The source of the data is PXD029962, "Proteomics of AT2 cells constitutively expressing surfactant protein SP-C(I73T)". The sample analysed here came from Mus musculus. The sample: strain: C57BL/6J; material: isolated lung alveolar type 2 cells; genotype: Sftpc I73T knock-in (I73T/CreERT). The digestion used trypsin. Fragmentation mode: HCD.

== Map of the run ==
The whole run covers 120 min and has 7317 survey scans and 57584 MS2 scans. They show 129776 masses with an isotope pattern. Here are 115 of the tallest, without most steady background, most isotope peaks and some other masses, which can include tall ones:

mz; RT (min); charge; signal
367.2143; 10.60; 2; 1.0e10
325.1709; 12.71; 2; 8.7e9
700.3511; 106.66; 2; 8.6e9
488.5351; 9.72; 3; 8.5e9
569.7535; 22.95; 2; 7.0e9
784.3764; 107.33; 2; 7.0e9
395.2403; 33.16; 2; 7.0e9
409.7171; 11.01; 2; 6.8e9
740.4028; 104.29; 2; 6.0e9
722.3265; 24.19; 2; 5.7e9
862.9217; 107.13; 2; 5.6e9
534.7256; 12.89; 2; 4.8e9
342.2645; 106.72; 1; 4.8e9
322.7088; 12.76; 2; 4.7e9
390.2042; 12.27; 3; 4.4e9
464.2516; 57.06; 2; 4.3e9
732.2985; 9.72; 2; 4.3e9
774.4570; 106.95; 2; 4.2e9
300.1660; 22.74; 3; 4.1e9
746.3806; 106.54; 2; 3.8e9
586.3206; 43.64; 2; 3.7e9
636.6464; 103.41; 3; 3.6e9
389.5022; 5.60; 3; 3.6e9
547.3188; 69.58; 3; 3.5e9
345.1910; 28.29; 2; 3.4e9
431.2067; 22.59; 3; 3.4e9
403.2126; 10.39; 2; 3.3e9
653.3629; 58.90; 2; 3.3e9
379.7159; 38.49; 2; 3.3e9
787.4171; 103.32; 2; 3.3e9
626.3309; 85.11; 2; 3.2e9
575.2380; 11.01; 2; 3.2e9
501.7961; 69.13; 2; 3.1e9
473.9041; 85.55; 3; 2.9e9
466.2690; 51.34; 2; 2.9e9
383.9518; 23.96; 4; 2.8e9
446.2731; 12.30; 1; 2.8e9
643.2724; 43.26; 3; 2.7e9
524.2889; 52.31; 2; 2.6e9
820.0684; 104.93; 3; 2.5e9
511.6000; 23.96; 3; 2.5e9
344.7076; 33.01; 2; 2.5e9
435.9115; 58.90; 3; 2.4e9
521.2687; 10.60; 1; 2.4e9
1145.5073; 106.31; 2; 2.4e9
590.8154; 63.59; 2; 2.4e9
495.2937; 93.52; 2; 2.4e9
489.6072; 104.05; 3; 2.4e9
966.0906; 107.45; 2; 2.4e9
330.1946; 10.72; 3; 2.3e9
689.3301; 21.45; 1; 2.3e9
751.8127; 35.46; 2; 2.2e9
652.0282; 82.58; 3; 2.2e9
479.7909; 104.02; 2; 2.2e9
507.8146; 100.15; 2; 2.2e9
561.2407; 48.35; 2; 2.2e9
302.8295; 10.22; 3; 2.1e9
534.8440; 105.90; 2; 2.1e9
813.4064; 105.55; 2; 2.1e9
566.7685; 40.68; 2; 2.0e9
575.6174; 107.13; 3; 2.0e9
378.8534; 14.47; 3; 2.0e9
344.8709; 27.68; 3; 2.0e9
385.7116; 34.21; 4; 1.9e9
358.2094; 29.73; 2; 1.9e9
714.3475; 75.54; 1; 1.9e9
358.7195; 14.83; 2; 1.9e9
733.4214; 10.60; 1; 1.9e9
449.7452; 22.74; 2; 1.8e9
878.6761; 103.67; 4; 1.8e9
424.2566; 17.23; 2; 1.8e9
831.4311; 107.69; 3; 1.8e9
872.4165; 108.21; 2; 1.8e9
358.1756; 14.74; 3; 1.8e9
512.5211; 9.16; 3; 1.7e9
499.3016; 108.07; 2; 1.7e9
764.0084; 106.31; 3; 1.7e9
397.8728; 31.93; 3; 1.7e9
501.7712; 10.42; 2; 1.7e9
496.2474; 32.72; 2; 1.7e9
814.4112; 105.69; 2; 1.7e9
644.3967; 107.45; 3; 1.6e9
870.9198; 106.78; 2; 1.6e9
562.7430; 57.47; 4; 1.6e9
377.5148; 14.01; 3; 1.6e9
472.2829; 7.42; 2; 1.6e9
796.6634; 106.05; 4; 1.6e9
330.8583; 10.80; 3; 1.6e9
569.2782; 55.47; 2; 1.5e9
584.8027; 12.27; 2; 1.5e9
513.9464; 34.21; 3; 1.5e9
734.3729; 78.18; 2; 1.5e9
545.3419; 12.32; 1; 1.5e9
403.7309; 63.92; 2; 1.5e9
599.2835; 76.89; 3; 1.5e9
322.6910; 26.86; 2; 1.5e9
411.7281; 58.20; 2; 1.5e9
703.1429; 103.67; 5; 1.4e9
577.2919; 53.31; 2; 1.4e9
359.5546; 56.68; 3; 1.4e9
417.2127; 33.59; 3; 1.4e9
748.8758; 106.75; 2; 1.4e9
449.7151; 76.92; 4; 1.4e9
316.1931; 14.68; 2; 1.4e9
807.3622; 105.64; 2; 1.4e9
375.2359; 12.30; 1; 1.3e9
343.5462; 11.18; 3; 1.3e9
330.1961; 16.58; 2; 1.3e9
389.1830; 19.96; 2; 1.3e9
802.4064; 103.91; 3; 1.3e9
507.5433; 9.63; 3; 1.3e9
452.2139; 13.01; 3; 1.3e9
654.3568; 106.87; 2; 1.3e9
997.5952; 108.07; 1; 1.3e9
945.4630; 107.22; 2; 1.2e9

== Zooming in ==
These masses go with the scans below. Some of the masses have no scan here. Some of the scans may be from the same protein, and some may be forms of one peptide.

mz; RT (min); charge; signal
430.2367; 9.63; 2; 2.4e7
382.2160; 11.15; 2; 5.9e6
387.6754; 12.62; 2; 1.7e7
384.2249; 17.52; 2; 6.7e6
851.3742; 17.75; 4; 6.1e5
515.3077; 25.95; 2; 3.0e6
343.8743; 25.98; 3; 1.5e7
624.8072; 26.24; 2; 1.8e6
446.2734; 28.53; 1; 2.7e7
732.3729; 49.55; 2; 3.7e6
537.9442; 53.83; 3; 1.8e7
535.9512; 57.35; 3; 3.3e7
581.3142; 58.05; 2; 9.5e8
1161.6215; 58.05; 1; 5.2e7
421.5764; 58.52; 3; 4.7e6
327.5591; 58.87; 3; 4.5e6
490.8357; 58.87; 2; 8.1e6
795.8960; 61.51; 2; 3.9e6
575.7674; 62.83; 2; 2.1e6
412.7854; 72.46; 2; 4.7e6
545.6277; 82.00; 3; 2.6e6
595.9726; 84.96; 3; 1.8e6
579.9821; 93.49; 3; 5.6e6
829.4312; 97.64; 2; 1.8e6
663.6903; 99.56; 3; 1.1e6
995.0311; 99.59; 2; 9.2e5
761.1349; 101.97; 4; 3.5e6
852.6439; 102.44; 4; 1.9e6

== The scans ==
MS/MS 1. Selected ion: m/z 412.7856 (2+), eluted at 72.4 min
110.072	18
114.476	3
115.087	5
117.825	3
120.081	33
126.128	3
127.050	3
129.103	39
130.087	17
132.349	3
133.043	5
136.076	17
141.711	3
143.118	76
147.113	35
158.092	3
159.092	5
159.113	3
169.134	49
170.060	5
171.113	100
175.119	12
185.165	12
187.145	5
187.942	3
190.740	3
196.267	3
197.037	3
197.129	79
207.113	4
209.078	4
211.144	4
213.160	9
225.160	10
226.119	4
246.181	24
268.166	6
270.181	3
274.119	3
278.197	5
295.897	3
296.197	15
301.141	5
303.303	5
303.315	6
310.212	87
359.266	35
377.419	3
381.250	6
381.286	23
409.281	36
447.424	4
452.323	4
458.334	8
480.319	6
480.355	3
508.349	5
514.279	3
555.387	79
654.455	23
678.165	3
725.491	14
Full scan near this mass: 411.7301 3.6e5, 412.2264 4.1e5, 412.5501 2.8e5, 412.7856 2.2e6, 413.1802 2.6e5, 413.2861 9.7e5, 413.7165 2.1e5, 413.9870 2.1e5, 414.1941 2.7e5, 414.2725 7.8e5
Proposed peptide: VAVPVLVK, 99%
Peak identities: 129.103 -> y_1-H2O, 130.087 -> y_1-NH3, 143.118 -> a_2, 147.113 -> y_1, 169.134 -> internal VP-CO, 171.113 -> b_2, 185.165 -> internal VL-CO, 197.129 -> internal VP, 213.160 -> internal VL, 246.181 -> y_2, 268.166 -> internal AVP, 270.181 -> b_3, 278.197 -> y_5++, 296.197 -> internal VPV, 310.212 -> internal PVL, 359.266 -> y_3, 409.281 -> internal VPVL, 458.334 -> y_4, 555.387 -> y_5, 654.455 -> y_6, 725.491 -> y_7

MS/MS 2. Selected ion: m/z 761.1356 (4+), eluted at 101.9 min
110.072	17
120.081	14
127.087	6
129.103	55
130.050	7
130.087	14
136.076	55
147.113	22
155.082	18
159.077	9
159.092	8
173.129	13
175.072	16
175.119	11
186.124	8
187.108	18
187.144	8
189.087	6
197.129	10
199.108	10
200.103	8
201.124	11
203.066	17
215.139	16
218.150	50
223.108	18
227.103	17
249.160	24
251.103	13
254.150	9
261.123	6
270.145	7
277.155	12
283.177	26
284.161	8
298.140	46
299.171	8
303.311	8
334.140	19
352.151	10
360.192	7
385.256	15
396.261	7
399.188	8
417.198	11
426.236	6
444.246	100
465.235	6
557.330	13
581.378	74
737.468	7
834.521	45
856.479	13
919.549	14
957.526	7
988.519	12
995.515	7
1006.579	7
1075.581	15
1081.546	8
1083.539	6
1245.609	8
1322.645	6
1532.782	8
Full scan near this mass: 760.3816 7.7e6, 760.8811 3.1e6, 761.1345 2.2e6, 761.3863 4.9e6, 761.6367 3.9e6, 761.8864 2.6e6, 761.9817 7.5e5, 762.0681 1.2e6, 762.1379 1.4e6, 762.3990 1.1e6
Proposed peptide: DSITSYLTGEPGKIEANGNHTAEVIPEAK, 90%
Peak identities: 110.072 -> immonium H, 129.103 -> y_1-H2O, 130.087 -> y_1-NH3, 136.076 -> immonium Y, 147.113 -> y_1, 175.072 -> a_2, 201.124 -> y_2-NH3, 203.066 -> b_2, 218.150 -> y_2, 283.177 -> internal PGK, 298.140 -> b_3-H2O, 334.140 -> internal TSY-H2O, 352.151 -> internal TSY, 396.261 -> internal PGKI, 399.188 -> b_4-H2O, 417.198 -> b_4, 426.236 -> y_4-H2O, 444.246 -> y_4, 465.235 -> internal ITSY, 557.330 -> y_5, 856.479 -> y_8, 957.526 -> y_9

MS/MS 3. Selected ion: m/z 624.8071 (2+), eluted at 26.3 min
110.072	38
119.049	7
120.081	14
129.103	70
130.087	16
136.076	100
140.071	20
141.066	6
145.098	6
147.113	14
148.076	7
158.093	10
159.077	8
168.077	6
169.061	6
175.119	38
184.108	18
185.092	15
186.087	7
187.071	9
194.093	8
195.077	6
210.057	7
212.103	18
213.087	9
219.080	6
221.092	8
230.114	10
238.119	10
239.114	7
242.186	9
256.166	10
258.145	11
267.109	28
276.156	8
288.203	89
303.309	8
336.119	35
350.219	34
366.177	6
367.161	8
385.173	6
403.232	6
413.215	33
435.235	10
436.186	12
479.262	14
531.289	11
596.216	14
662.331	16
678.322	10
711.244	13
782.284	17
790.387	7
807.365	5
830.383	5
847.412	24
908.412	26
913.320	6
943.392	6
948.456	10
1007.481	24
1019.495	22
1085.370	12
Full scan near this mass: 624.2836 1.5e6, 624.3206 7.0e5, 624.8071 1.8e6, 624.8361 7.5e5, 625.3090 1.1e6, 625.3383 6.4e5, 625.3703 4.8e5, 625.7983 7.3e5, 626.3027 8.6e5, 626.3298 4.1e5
Proposed peptide: QTATGQMQDIR, 99%
Peak identities: 158.093 -> y_1-NH3, 175.119 -> y_1, 212.103 -> b_2-H2O, 213.087 -> b_2-NH3, 230.114 -> b_2, 288.203 -> y_2, 385.173 -> b_4-NH3, 403.232 -> y_3, 531.289 -> y_4, 662.331 -> y_5, 790.387 -> y_6, 830.383 -> y_7-NH3, 847.412 -> y_7, 943.392 -> b_9-H2O, 948.456 -> y_8, 1019.495 -> y_9

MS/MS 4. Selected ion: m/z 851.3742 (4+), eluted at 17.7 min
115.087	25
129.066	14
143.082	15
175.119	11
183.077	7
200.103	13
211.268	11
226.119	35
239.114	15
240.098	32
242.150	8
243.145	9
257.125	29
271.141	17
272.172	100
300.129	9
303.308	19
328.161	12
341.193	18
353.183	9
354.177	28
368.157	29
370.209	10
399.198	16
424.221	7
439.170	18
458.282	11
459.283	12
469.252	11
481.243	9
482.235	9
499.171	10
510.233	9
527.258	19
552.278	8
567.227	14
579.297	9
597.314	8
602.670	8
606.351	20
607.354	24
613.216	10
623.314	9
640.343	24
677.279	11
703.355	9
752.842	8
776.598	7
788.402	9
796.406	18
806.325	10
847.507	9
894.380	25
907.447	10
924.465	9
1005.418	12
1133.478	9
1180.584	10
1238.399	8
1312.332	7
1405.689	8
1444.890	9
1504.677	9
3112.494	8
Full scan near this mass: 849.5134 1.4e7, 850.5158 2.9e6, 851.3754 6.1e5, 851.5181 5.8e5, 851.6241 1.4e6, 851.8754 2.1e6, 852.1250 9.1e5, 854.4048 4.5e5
Proposed peptide: AAQQQLQQDSGGGGGGGGGAGC[Carbamidomethyl]PQQQQAQQQS[Phospho]PR, 90%
Peak identities: 115.087 -> a_2, 129.066 -> internal GA, 143.082 -> b_2, 175.119 -> y_1, 200.103 -> internal AQ, 226.119 -> internal PQ, 242.150 -> internal QL, 243.145 -> a_3, 257.125 -> internal QQ, 271.141 -> b_3, 272.172 -> y_2, 328.161 -> internal AQQ, 341.193 -> y_3-H3PO4, 354.177 -> internal PQQ, 370.209 -> internal QQL, 399.198 -> b_4, 439.170 -> y_3, 469.252 -> y_4-H3PO4, 482.235 -> internal PQQQ, 510.233 -> b_5-NH3, 527.258 -> b_5, 567.227 -> y_4, 597.314 -> y_5-H3PO4, 623.314 -> b_6-NH3, 640.343 -> b_6, 677.279 -> y_5-H2O, 703.355 -> y_12-H3PO4++, 796.406 -> y_7-H3PO4, 806.325 -> y_6-NH3, 894.380 -> y_7, 924.465 -> y_8-H3PO4, 1005.418 -> y_8-NH3, 1133.478 -> y_9-NH3, 1180.584 -> y_10-H3PO4, 1405.689 -> y_12-H3PO4

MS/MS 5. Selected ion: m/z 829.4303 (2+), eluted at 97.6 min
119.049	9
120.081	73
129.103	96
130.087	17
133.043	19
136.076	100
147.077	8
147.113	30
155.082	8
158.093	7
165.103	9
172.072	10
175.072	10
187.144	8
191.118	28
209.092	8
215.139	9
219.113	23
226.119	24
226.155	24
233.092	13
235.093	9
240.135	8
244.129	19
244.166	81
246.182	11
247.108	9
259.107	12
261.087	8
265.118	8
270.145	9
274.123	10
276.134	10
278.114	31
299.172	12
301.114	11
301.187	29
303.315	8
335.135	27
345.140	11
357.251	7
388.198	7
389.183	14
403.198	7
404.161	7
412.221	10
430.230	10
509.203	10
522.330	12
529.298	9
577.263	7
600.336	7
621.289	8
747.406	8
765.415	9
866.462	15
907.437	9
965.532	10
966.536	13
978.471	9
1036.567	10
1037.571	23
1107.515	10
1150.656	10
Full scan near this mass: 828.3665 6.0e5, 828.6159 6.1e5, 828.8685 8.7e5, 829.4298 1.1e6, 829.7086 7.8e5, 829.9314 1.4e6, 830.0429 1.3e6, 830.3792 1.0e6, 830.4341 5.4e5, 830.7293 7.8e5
Proposed peptide: SSGNYLAVTGADYIVK, 99%
Peak identities: 129.103 -> y_1-H2O, 130.087 -> y_1-NH3, 136.076 -> immonium Y, 147.077 -> a_2, 147.113 -> y_1, 175.072 -> b_2, 246.182 -> y_2, 335.135 -> internal GNY, 345.140 -> internal TGAD, 509.203 -> b_5, 522.330 -> y_4, 747.406 -> y_7-H2O, 765.415 -> y_7, 866.462 -> y_8, 965.532 -> y_9, 1036.567 -> y_10

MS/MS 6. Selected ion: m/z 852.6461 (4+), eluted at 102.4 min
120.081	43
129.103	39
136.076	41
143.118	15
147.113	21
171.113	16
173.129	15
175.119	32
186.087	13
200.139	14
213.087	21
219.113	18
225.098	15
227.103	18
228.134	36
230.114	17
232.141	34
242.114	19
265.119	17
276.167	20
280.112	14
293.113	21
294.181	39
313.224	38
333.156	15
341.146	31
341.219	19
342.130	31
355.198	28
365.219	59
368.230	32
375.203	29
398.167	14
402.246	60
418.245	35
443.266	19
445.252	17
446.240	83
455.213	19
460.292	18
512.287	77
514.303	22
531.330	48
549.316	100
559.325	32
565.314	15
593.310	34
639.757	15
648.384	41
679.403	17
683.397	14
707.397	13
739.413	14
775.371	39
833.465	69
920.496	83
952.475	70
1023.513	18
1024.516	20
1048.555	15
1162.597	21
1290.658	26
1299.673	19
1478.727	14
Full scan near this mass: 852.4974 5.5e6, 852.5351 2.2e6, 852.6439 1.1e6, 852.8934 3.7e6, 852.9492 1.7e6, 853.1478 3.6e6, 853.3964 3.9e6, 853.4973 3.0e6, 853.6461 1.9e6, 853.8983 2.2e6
Proposed peptide: LGTDKC[Carbamidomethyl]DNSSMSLQMGYTQGANQSGQVFGLGR, 90%
Peak identities: 120.081 -> immonium F, 136.076 -> immonium Y, 143.118 -> a_2, 171.113 -> b_2, 175.119 -> y_1, 228.134 -> internal GLG, 232.141 -> y_2, 375.203 -> internal QVF, 402.246 -> y_4, 549.316 -> y_5, 639.757 -> b_12-H2O++, 648.384 -> y_6, 833.465 -> y_8, 920.496 -> y_9, 1048.555 -> y_10, 1162.597 -> y_11, 1290.658 -> y_13

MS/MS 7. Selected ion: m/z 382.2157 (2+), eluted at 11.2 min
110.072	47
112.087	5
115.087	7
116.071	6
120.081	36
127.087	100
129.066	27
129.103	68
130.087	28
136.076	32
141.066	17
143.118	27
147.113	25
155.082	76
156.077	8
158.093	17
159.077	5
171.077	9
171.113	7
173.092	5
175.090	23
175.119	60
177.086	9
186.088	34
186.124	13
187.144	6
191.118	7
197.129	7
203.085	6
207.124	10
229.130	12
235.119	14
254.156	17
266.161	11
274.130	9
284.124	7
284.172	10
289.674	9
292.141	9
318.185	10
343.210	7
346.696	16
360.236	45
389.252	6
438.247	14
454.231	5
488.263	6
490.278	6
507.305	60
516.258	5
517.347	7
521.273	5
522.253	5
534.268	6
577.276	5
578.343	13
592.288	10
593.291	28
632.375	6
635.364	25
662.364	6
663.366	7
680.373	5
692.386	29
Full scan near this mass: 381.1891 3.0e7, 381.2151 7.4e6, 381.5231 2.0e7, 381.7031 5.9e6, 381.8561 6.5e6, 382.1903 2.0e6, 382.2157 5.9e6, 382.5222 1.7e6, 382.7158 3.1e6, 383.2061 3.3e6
Proposed peptide: AGGAFGKR, 99%
Peak identities: 112.087 -> immonium R-NH3, 120.081 -> immonium F, 129.066 -> b_2, 158.093 -> a_3, 175.119 -> y_1, 186.088 -> b_3, 254.156 -> y_4++, 289.674 -> y_5++, 318.185 -> y_6++, 343.210 -> y_3-NH3, 346.696 -> y_7++, 360.236 -> y_3, 490.278 -> y_4-NH3, 507.305 -> y_4, 578.343 -> y_5, 635.364 -> y_6, 692.386 -> y_7

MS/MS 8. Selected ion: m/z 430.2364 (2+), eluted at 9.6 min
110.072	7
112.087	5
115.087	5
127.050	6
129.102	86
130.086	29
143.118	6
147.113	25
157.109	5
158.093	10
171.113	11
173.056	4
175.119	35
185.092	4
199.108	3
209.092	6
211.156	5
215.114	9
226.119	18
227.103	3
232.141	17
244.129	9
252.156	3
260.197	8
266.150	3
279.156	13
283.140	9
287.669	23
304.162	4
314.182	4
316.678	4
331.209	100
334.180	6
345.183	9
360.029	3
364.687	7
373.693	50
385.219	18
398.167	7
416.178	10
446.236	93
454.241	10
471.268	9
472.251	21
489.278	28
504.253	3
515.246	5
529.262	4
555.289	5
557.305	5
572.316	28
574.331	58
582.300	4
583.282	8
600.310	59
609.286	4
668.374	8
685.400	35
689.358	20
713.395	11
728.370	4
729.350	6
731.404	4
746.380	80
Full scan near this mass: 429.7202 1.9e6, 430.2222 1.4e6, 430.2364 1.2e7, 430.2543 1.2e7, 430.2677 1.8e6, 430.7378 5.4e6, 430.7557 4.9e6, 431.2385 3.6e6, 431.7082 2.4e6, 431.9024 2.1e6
Proposed peptide: IGDKDVGR, 99%
Peak identities: 112.087 -> immonium R-NH3, 143.118 -> a_2, 157.109 -> y_1-H2O, 158.093 -> y_1-NH3, 171.113 -> b_2, 173.056 -> internal GD, 175.119 -> y_1, 199.108 -> b_4-NH3++, 215.114 -> y_2-NH3, 232.141 -> y_2, 244.129 -> internal DK, 279.156 -> y_5-NH3++, 287.669 -> y_5++, 314.182 -> y_3-NH3, 331.209 -> y_3, 345.183 -> y_6++, 364.687 -> y_7-H2O++, 373.693 -> y_7++, 416.178 -> internal GDKD, 446.236 -> y_4, 529.262 -> b_5, 557.305 -> y_5-NH3, 574.331 -> y_5, 689.358 -> y_6, 728.370 -> y_7-H2O, 729.350 -> y_7-NH3, 746.380 -> y_7
Further peaks fit a co-eluting peptide: RVESQLK (2+), giving 147.113 -> y_1, 260.197 -> y_2, 385.219 -> b_3, 472.251 -> b_4, 600.310 -> b_5, 713.395 -> b_6

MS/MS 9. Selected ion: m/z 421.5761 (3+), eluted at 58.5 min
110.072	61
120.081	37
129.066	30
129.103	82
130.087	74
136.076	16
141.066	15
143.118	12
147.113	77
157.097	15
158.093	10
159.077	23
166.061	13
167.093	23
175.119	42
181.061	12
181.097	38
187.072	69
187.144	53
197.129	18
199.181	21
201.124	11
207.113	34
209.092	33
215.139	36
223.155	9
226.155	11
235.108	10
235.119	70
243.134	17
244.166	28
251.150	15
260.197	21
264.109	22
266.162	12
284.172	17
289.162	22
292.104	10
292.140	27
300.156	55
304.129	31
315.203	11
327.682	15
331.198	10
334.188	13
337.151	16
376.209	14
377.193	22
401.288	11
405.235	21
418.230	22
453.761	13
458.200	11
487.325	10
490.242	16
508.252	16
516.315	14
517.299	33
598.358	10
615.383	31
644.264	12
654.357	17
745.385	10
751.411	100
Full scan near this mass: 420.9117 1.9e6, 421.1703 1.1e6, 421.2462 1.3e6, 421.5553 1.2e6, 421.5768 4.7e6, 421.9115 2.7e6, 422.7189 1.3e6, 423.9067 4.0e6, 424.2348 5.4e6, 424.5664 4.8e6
Proposed peptide: VGELLPHVSSPK, 99%
Peak identities: 110.072 -> immonium H, 129.103 -> a_2, 130.087 -> y_1-NH3, 147.113 -> y_1, 157.097 -> b_2, 226.155 -> y_2-H2O, 244.166 -> y_2, 300.156 -> internal GEL, 327.682 -> y_6++, 331.198 -> y_3, 334.188 -> internal PHV, 376.209 -> y_7++, 418.230 -> y_4, 508.252 -> internal PHVSS, 517.299 -> y_5, 654.357 -> y_6, 751.411 -> y_7

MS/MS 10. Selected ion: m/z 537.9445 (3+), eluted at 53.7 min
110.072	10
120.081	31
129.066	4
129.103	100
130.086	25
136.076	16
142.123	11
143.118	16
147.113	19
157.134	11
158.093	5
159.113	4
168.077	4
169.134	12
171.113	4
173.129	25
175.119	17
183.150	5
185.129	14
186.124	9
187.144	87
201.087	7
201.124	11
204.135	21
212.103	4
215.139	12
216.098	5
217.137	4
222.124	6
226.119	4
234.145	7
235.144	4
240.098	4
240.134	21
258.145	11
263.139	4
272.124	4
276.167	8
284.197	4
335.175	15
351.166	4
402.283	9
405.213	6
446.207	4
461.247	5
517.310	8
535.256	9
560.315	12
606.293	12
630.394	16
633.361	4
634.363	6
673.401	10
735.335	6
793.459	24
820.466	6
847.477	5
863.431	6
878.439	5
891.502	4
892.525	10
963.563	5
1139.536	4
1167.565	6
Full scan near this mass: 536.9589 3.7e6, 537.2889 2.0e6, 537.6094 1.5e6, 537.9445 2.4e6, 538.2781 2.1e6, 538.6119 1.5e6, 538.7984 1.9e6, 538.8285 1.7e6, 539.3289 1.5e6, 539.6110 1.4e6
Proposed peptide: TIEKFEKEAAEMGK with an M+1 precursor, 90%
Peak identities: 120.081 -> immonium F, 129.103 -> y_1-H2O, 130.086 -> y_1-NH3, 147.113 -> y_1, 186.124 -> y_2-H2O, 187.144 -> a_2, 204.135 -> y_2, 215.139 -> b_2, 272.124 -> internal EAA, 335.175 -> y_3, 405.213 -> internal EKF, 446.207 -> y_4-H2O, 535.256 -> y_5, 606.293 -> y_6, 735.335 -> y_7, 863.431 -> y_8, 1139.536 -> y_10
Further peaks fit a co-eluting peptide: QGAFLVNTAR (2+), giving 175.119 -> y_1, 461.247 -> y_4, 560.315 -> y_5, 673.401 -> y_6, 820.466 -> y_7, 891.502 -> y_8

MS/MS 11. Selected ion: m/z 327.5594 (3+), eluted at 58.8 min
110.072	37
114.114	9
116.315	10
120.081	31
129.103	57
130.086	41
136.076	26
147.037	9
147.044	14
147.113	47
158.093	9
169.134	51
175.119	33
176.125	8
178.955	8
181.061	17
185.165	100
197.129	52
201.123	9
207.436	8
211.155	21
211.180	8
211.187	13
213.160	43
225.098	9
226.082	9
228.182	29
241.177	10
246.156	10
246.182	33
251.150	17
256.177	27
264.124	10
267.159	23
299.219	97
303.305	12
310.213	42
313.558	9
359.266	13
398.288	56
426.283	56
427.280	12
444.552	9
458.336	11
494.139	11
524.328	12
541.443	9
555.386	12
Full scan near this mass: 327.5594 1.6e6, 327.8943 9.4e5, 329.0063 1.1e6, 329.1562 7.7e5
Relative to scan 1, this peptide measures about 156.10 Da heavier. The peaks in common include scan 1's y_1, y_2, y_3, y_4 and y_5. Shifted by that mass: scan 1's b_3 to 426.283 (b_4 here).
Proposed peptide: RVAVPVLVK, 99%
Peak identities: 120.081 -> b_2-NH3++, 129.103 -> y_1-H2O, 130.086 -> y_1-NH3, 147.113 -> y_1, 228.182 -> a_2, 246.182 -> y_2, 256.177 -> b_2, 299.219 -> a_3, 310.213 -> internal PVL, 359.266 -> y_3, 398.288 -> a_4, 426.283 -> b_4, 458.336 -> y_4, 555.386 -> y_5

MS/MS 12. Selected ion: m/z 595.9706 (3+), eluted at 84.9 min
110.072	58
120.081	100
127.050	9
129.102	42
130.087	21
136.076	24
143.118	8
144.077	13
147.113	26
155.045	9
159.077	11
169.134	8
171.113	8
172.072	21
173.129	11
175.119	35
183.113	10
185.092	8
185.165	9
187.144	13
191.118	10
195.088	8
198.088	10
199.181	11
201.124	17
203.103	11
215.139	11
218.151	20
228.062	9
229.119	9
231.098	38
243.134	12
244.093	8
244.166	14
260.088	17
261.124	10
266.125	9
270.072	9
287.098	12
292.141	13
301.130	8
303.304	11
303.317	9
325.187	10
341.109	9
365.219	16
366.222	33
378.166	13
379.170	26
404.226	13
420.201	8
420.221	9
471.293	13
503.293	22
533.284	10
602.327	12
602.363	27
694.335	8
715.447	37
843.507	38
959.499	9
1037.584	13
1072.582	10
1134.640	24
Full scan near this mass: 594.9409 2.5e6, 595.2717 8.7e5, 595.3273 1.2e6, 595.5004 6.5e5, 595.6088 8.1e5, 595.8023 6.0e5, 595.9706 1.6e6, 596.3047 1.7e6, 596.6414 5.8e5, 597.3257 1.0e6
Proposed peptide: NGDAFFPGHQLVVTQR, 90%
Peak identities: 110.072 -> immonium H, 120.081 -> immonium F, 144.077 -> a_2, 155.045 -> b_2-NH3, 172.072 -> b_2, 173.129 -> internal VT-CO, 175.119 -> y_1, 183.113 -> internal VT-H2O, 195.088 -> internal GH, 201.124 -> internal VT, 244.093 -> internal GDA, 266.125 -> internal HQ, 270.072 -> b_3-NH3, 287.098 -> b_3, 292.141 -> internal PGH, 341.109 -> b_4-NH3, 404.226 -> y_3, 420.201 -> internal PGHQ, 503.293 -> y_4, 533.284 -> internal PGHQL, 602.363 -> y_5, 715.447 -> y_6, 843.507 -> y_7, 1037.584 -> y_9, 1134.640 -> y_10

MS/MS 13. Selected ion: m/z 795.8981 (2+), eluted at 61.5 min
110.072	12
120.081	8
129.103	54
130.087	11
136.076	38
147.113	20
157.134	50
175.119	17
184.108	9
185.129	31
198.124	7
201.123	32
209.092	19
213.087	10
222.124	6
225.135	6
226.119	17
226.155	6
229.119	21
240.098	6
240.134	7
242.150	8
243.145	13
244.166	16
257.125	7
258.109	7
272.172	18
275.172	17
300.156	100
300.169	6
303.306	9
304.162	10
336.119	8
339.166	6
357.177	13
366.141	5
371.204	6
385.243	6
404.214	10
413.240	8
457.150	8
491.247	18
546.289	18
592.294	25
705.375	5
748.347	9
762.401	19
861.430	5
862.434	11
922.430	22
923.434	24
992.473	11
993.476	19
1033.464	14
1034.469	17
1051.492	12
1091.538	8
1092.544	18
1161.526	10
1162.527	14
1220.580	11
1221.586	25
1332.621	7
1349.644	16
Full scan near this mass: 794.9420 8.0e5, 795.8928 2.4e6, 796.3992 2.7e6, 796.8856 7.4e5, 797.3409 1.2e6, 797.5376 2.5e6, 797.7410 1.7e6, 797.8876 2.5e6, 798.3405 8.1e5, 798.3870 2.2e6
Proposed peptide: ALDLQQC[Carbamidomethyl]GLTSEGAK, 99%
Peak identities: 129.103 -> y_1-H2O, 130.087 -> y_1-NH3, 147.113 -> y_1, 157.134 -> a_2, 185.129 -> b_2, 201.123 -> y_2-NH3, 240.098 -> internal EGA-H2O, 258.109 -> internal EGA, 275.172 -> y_3, 300.156 -> b_3, 357.177 -> internal DLQ, 385.243 -> a_4, 404.214 -> y_4, 413.240 -> b_4, 491.247 -> y_5, 592.294 -> y_6, 705.375 -> y_7, 762.401 -> y_8, 922.430 -> y_9, 923.434 -> y_9 isotope, 1033.464 -> y_10-NH3, 1034.469 -> y_10-NH3 isotope, 1161.526 -> y_11-NH3, 1162.527 -> y_11-NH3 isotope

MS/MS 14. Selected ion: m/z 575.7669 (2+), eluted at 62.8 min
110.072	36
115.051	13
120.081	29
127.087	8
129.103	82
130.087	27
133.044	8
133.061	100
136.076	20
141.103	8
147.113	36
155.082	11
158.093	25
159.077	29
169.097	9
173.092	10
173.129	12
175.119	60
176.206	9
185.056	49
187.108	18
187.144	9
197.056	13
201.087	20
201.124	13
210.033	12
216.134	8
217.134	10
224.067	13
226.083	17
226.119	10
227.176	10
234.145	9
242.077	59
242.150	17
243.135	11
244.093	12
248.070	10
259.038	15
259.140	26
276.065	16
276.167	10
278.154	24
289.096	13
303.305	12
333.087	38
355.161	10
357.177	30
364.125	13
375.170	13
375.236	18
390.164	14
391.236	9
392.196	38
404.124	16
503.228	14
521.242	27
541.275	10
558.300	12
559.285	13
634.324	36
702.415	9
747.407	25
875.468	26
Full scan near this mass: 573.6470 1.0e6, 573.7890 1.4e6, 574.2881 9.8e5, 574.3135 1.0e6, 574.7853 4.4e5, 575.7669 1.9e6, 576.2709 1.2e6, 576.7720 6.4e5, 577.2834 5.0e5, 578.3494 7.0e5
Proposed peptide: DC[Carbamidomethyl]GAILENMK, 99%
Peak identities: 129.103 -> y_1-H2O, 130.087 -> y_1-NH3, 133.044 -> immonium C(cam), 147.113 -> y_1, 242.150 -> internal GAI, 248.070 -> a_2, 276.065 -> b_2, 278.154 -> y_2, 289.096 -> internal C[Carbamidomethyl]GA, 333.087 -> b_3, 357.177 -> internal LEN, 375.170 -> y_3-NH3, 392.196 -> y_3, 404.124 -> b_4, 503.228 -> y_4-H2O, 521.242 -> y_4, 634.324 -> y_5, 747.407 -> y_6, 875.468 -> y_8

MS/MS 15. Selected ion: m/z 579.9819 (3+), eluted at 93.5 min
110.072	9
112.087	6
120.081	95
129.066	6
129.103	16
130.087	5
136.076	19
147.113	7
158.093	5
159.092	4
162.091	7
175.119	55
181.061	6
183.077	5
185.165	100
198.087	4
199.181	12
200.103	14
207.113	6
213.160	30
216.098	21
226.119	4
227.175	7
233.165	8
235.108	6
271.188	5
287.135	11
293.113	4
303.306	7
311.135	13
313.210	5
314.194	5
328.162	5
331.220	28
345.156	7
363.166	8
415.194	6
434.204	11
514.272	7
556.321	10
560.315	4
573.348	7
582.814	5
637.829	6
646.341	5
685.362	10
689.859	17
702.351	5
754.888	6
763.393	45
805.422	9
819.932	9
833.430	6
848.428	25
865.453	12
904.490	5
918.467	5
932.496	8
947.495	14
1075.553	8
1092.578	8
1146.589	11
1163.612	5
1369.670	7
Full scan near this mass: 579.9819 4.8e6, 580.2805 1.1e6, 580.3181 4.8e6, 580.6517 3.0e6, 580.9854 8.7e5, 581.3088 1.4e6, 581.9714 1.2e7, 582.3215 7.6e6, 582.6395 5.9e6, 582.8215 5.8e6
Proposed peptide: VLFSQAQVYELERR, 99%
Peak identities: 112.087 -> immonium R-NH3, 120.081 -> immonium F, 136.076 -> immonium Y, 158.093 -> y_1-NH3, 175.119 -> y_1, 185.165 -> a_2, 198.087 -> internal SQ-H2O, 200.103 -> internal QA, 207.113 -> internal FS-CO, 213.160 -> b_2, 216.098 -> internal SQ, 235.108 -> internal FS, 287.135 -> internal SQA, 293.113 -> internal YE, 313.210 -> y_2-H2O, 314.194 -> y_2-NH3, 328.162 -> internal QAQ, 331.220 -> y_2, 345.156 -> internal FSQ-H2O, 363.166 -> internal FSQ, 415.194 -> internal SQAQ, 434.204 -> internal FSQA, 556.321 -> y_4-NH3, 573.348 -> y_4, 637.829 -> y_10-NH3++, 646.341 -> y_10++, 685.362 -> y_5-NH3, 689.859 -> y_11++, 763.393 -> y_12++, 819.932 -> y_13++, 848.428 -> y_6-NH3, 865.453 -> y_6, 947.495 -> y_7-NH3, 1075.553 -> y_8-NH3, 1092.578 -> y_8, 1146.589 -> y_9-NH3, 1163.612 -> y_9

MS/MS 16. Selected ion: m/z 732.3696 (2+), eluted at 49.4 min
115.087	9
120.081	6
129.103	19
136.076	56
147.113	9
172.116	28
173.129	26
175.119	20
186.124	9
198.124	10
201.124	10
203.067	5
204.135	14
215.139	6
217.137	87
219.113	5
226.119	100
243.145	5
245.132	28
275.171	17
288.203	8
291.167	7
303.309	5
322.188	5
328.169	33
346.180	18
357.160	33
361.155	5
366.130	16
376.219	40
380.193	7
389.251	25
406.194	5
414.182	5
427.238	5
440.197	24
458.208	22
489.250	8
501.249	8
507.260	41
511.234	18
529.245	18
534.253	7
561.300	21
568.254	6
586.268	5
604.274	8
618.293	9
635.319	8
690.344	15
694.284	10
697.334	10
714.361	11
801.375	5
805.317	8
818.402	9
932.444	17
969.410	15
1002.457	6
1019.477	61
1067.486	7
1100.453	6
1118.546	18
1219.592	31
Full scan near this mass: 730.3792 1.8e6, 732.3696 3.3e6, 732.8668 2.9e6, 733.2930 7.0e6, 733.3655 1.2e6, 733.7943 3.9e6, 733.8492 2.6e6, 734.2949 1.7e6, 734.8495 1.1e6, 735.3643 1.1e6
Proposed peptide: MITVSNQEGDTIR, 90%
Peak identities: 175.119 -> y_1, 217.137 -> a_2, 245.132 -> b_2, 288.203 -> y_2, 328.169 -> b_3-H2O, 346.180 -> b_3, 389.251 -> y_3, 427.238 -> b_4-H2O, 458.208 -> y_8-NH3++, 561.300 -> y_5, 690.344 -> y_6, 801.375 -> y_7-NH3, 818.402 -> y_7, 932.444 -> y_8, 1002.457 -> y_9-NH3, 1019.477 -> y_9, 1118.546 -> y_10, 1219.592 -> y_11
Further peaks fit a co-eluting peptide: SDYMFQC[Carbamidomethyl]GADGSK (2+), giving 147.113 -> y_1, 203.067 -> b_2, 291.167 -> y_3, 366.130 -> b_3, 406.194 -> y_4, 534.253 -> y_6, 694.284 -> y_7, 969.410 -> y_9, 1100.453 -> y_10

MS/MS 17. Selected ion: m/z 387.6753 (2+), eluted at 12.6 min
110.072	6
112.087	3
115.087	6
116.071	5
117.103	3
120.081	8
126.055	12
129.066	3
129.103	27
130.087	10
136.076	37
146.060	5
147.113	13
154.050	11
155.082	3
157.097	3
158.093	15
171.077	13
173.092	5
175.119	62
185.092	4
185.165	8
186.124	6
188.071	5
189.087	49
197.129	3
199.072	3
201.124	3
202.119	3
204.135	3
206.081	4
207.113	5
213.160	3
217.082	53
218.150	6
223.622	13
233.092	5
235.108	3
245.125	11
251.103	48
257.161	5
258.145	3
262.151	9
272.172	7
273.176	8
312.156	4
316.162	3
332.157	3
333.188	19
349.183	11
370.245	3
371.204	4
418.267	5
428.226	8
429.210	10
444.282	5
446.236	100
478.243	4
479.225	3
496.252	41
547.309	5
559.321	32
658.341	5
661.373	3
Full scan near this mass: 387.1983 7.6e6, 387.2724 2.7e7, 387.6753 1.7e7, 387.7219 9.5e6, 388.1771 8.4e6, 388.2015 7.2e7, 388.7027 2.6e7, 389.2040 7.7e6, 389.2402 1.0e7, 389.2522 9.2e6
Proposed peptide: unassigned

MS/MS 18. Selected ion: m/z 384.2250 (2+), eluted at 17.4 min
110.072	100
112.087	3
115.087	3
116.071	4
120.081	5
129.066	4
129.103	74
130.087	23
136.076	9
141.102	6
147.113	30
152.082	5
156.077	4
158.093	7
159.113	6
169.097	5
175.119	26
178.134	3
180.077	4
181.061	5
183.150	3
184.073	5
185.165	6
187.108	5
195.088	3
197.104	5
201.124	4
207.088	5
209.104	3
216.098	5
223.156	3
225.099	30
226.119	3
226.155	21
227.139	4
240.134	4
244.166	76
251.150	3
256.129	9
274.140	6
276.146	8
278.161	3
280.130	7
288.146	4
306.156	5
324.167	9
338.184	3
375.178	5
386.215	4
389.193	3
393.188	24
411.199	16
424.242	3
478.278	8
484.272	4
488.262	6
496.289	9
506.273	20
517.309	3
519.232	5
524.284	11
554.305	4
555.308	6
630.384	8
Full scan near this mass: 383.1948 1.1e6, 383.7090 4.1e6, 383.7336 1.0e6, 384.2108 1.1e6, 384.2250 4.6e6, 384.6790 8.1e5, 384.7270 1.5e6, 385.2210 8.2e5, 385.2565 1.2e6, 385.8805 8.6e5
Proposed peptide: HSVSLPK, 99%
Peak identities: 110.072 -> immonium H, 129.103 -> y_1-H2O, 130.087 -> y_1-NH3, 147.113 -> y_1, 159.113 -> internal SV-CO, 169.097 -> internal SV-H2O, 187.108 -> internal SV, 197.104 -> a_2, 201.124 -> internal SL, 207.088 -> b_2-H2O, 225.099 -> b_2, 226.155 -> y_2-H2O, 227.139 -> y_2-NH3, 244.166 -> y_2, 256.129 -> internal SVS-H2O, 274.140 -> internal SVS, 306.156 -> b_3-H2O, 324.167 -> b_3, 393.188 -> b_4-H2O, 411.199 -> b_4, 496.289 -> a_5, 506.273 -> b_5-H2O, 524.284 -> b_5, 630.384 -> y_6

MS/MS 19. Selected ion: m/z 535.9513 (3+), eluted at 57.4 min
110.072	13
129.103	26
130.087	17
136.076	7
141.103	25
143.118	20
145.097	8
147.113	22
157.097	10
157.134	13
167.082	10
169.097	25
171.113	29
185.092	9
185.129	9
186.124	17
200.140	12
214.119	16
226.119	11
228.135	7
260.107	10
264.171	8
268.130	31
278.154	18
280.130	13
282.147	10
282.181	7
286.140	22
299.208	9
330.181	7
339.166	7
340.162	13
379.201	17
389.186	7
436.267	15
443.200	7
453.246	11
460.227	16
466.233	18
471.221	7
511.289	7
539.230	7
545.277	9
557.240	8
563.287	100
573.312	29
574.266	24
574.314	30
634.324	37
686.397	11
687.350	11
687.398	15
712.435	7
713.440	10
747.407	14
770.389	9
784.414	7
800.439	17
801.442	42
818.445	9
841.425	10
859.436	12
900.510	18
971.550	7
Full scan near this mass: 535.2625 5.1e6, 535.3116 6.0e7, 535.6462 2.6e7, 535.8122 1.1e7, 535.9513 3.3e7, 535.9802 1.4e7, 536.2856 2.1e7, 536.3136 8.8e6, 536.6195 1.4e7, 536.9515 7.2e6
Proposed peptide: MQK[Carbamidomethyl]EITALAPSTMK, 55% / [Carbamidomethyl]-MQKEITALAPSTMK, 10% / MQKE[Carbamidomethyl]ITALAPSTMK, 10%
Positional isomers that this scan does not fully resolve.
Peak identities for the first candidate: 129.103 -> y_1-H2O, 130.087 -> y_1-NH3, 147.113 -> y_1, 260.107 -> b_2, 268.130 -> internal PST-H2O, 278.154 -> y_2, 282.147 -> y_5++, 282.181 -> internal LAP, 286.140 -> internal PST, 379.201 -> y_3, 466.233 -> y_4, 545.277 -> y_5-H2O, 557.240 -> b_4-NH3, 563.287 -> y_5, 574.266 -> b_4, 634.324 -> y_6, 687.350 -> b_5, 747.407 -> y_7, 770.389 -> b_6-H2O, 800.439 -> y_8-H2O, 818.445 -> y_8, 841.425 -> b_7-H2O, 859.436 -> b_7

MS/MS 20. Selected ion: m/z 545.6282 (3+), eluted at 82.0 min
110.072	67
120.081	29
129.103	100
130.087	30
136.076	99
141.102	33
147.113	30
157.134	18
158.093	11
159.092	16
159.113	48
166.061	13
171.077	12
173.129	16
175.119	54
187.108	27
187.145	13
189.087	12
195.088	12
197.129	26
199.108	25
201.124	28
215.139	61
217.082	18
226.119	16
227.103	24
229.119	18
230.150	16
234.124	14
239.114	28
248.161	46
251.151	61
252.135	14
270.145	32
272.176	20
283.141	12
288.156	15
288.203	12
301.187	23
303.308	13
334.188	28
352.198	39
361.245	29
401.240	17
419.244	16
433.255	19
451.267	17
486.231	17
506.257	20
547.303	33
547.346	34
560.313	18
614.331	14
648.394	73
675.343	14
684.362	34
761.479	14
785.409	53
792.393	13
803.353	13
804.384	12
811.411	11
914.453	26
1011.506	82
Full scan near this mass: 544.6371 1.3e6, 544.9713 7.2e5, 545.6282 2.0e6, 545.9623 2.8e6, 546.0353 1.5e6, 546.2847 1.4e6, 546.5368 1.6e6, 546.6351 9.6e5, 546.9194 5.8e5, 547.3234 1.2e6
Proposed peptide: DGKNATTDALTSVLTK, 99%
Peak identities: 129.103 -> y_1-H2O, 130.087 -> y_1-NH3, 147.113 -> y_1, 230.150 -> y_2-H2O, 248.161 -> y_2, 283.141 -> b_3-H2O, 361.245 -> y_3, 486.231 -> b_5, 547.346 -> y_5, 648.394 -> y_6, 761.479 -> y_7, 803.353 -> b_8

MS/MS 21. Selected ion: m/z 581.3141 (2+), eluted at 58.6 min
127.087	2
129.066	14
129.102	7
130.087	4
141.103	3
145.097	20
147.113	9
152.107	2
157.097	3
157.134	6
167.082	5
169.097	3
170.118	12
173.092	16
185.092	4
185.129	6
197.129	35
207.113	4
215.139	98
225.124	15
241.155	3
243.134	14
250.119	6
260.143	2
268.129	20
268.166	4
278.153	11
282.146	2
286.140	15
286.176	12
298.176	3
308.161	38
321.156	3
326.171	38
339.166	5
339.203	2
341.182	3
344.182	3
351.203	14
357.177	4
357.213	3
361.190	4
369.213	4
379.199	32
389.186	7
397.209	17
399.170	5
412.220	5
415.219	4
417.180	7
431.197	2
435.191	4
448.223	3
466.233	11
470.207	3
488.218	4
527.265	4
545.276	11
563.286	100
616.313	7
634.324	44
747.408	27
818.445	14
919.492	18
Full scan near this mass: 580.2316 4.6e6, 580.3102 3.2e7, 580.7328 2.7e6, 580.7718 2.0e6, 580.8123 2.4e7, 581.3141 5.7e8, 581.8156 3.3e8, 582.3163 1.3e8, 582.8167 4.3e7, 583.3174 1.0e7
Proposed peptide: EITALAPSTMK, 99%
Peak identities: 129.102 -> y_1-H2O, 130.087 -> y_1-NH3, 141.103 -> internal AP-CO, 145.097 -> internal TA-CO, 147.113 -> y_1, 157.097 -> internal PS-CO, 157.134 -> internal AL-CO, 167.082 -> internal PS-H2O, 169.097 -> internal AP, 173.092 -> internal TA, 185.092 -> internal PS, 185.129 -> internal AL, 215.139 -> a_2, 225.124 -> b_2-H2O, 243.134 -> b_2, 260.143 -> y_2-H2O, 268.129 -> internal PST-H2O, 268.166 -> internal ITA-H2O, 278.153 -> y_2, 282.146 -> y_5++, 286.140 -> internal PST, 286.176 -> internal ITA, 326.171 -> b_3-H2O, 344.182 -> b_3, 357.177 -> internal APST, 357.213 -> internal TALA, 361.190 -> y_3-H2O, 369.213 -> internal LAPS, 379.199 -> y_3, 397.209 -> b_4-H2O, 415.219 -> b_4, 417.180 -> internal PSTM, 448.223 -> y_4-H2O, 466.233 -> y_4, 545.276 -> y_5-H2O, 563.286 -> y_5, 616.313 -> y_6-H2O, 634.324 -> y_6, 747.408 -> y_7, 818.445 -> y_8, 919.492 -> y_9

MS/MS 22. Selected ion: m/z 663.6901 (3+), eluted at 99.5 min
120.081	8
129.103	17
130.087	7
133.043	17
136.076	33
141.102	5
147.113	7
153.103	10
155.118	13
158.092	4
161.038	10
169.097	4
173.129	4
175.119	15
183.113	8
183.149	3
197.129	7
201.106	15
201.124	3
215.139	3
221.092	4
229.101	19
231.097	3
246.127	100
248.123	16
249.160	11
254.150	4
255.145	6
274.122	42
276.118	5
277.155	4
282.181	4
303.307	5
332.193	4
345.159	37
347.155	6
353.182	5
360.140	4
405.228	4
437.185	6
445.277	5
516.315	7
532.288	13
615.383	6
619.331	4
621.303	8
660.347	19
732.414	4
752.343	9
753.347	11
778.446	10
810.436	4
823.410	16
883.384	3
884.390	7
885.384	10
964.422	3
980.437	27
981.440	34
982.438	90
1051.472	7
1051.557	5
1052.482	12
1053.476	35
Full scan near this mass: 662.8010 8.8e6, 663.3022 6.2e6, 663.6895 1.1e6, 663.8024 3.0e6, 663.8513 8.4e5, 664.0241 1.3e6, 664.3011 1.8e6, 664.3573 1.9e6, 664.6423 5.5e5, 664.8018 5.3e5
Proposed peptide: LPALSSPSGVTGVYGAPYPR, 90%
Peak identities: 136.076 -> immonium Y, 158.092 -> y_1-NH3, 175.119 -> y_1, 183.149 -> a_2, 255.145 -> y_2-NH3, 282.181 -> b_3, 532.288 -> y_4, 660.347 -> y_6, 810.436 -> b_9, 823.410 -> y_7
Further peaks fit a co-eluting peptide: LYC[Carbamidomethyl]IYVAIGQK (2+), giving 147.113 -> y_1, 277.155 -> b_2, 332.193 -> y_3, 437.185 -> b_3, 445.277 -> y_4, 516.315 -> y_5, 615.383 -> y_6, 778.446 -> y_7, 1051.557 -> y_9

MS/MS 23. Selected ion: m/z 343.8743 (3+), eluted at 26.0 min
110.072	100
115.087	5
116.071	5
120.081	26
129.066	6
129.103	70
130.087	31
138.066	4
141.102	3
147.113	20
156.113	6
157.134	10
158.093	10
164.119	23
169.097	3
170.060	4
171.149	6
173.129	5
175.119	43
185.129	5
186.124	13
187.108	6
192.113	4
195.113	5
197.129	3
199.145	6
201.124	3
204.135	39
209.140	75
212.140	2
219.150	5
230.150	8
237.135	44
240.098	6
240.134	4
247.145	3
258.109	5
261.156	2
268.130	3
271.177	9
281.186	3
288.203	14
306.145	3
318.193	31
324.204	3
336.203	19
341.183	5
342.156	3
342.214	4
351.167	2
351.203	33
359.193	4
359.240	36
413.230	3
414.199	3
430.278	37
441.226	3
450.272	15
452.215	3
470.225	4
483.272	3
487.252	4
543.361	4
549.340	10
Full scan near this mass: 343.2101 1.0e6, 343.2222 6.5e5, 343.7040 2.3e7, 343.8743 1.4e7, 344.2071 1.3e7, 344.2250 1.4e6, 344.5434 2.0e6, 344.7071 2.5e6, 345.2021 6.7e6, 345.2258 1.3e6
Proposed peptide: TKEQLAALR, 99%
Peak identities: 158.093 -> y_1-NH3, 175.119 -> y_1, 212.140 -> b_2-H2O, 230.150 -> b_2, 271.177 -> y_2-NH3, 288.203 -> y_2, 341.183 -> b_3-H2O, 342.214 -> y_3-NH3, 359.193 -> b_3, 359.240 -> y_3, 430.278 -> y_4, 470.225 -> b_4-NH3, 487.252 -> b_4, 543.361 -> y_5

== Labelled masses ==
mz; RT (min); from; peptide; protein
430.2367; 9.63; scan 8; IGDKDVGR; Ppic
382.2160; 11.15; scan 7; AGGAFGKR; Atp5if1
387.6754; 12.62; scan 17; no label; -
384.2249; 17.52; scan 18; HSVSLPK; Apool
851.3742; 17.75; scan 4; AAQQQLQQDSGGGGGGGGGAGC[Carbamidomethyl]PQQQQAQQQS[Phospho]PR; Nkx2-1
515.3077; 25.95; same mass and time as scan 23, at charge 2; TKEQLAALR; Atp5if1
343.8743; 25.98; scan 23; TKEQLAALR; Atp5if1
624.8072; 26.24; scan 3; QTATGQMQDIR; Cep78
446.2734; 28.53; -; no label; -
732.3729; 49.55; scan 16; MITVSNQEGDTIR; Wdr19
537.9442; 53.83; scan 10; TIEKFEKEAAEMGK with an M+1 precursor; Eef1a1 (or a close relative)
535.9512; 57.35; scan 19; MQK[Carbamidomethyl]EITALAPSTMK (uncertain); Actg1 (or a close relative), if the peptide is right
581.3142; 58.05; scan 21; EITALAPSTMK; Actg1 (or a close relative)
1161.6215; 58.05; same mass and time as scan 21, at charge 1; EITALAPSTMK; Actg1 (or a close relative)
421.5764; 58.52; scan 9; VGELLPHVSSPK; Wdr19
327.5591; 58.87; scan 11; RVAVPVLVK; Nkx2-1 (or a close relative)
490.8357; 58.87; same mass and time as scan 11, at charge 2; RVAVPVLVK; Nkx2-1 (or a close relative)
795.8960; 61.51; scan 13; ALDLQQC[Carbamidomethyl]GLTSEGAK; Cep78
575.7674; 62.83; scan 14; DC[Carbamidomethyl]GAILENMK; Wdr19
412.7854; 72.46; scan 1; VAVPVLVK; Nkx2-1 (or a close relative)
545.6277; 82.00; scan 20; DGKNATTDALTSVLTK; Ank3
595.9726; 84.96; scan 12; NGDAFFPGHQLVVTQR; Dcdc2b
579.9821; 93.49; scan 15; VLFSQAQVYELERR; Nkx2-1 (or a close relative)
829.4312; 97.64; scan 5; SSGNYLAVTGADYIVK; Wdr19
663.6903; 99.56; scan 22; LPALSSPSGVTGVYGAPYPR; Dcdc2b
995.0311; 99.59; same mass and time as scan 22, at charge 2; LPALSSPSGVTGVYGAPYPR; Dcdc2b
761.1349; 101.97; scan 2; DSITSYLTGEPGKIEANGNHTAEVIPEAK; Ank3
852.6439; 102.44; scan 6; LGTDKC[Carbamidomethyl]DNSSMSLQMGYTQGANQSGQVFGLGR; Cnn2

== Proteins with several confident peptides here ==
- Scans 1, 4, 11 and 15: 4 peptides of Homeobox protein Nkx-2.1 (Nkx2-1, P50220). These scans cover residues 166-179 and 224-266 of its 372 residues. 3 of the peptides could also come from a close relative.
- Scans 2 and 20: 2 peptides of Ankyrin-3 (Ank3, G5E8K5). These scans cover residues 1533-1548 and 1819-1847 of its 1961 residues.
- Scans 3 and 13: 2 peptides of Centrosomal protein of 78 kDa (Cep78, Q6IRU7). These scans cover residues 265-279 and 593-603 of its 790 residues.
- Scans 5, 9, 14 and 16: 4 peptides of WD repeat-containing protein 19 (Wdr19, Q3UGF1). These scans cover residues 24-39, 161-173, 845-854 and 885-896 of its 1341 residues.
- Scans 7 and 23: 2 peptides of ATPase inhibitor, mitochondrial (Atp5if1, O35143). These scans cover residues 43-50 and 63-71 of its 106 residues.
- Scans 12 and 22: 2 peptides of Doublecortin domain containing 2b (Dcdc2b, F7BCK0). These scans cover residues 10-25 and 267-286 of its 340 residues.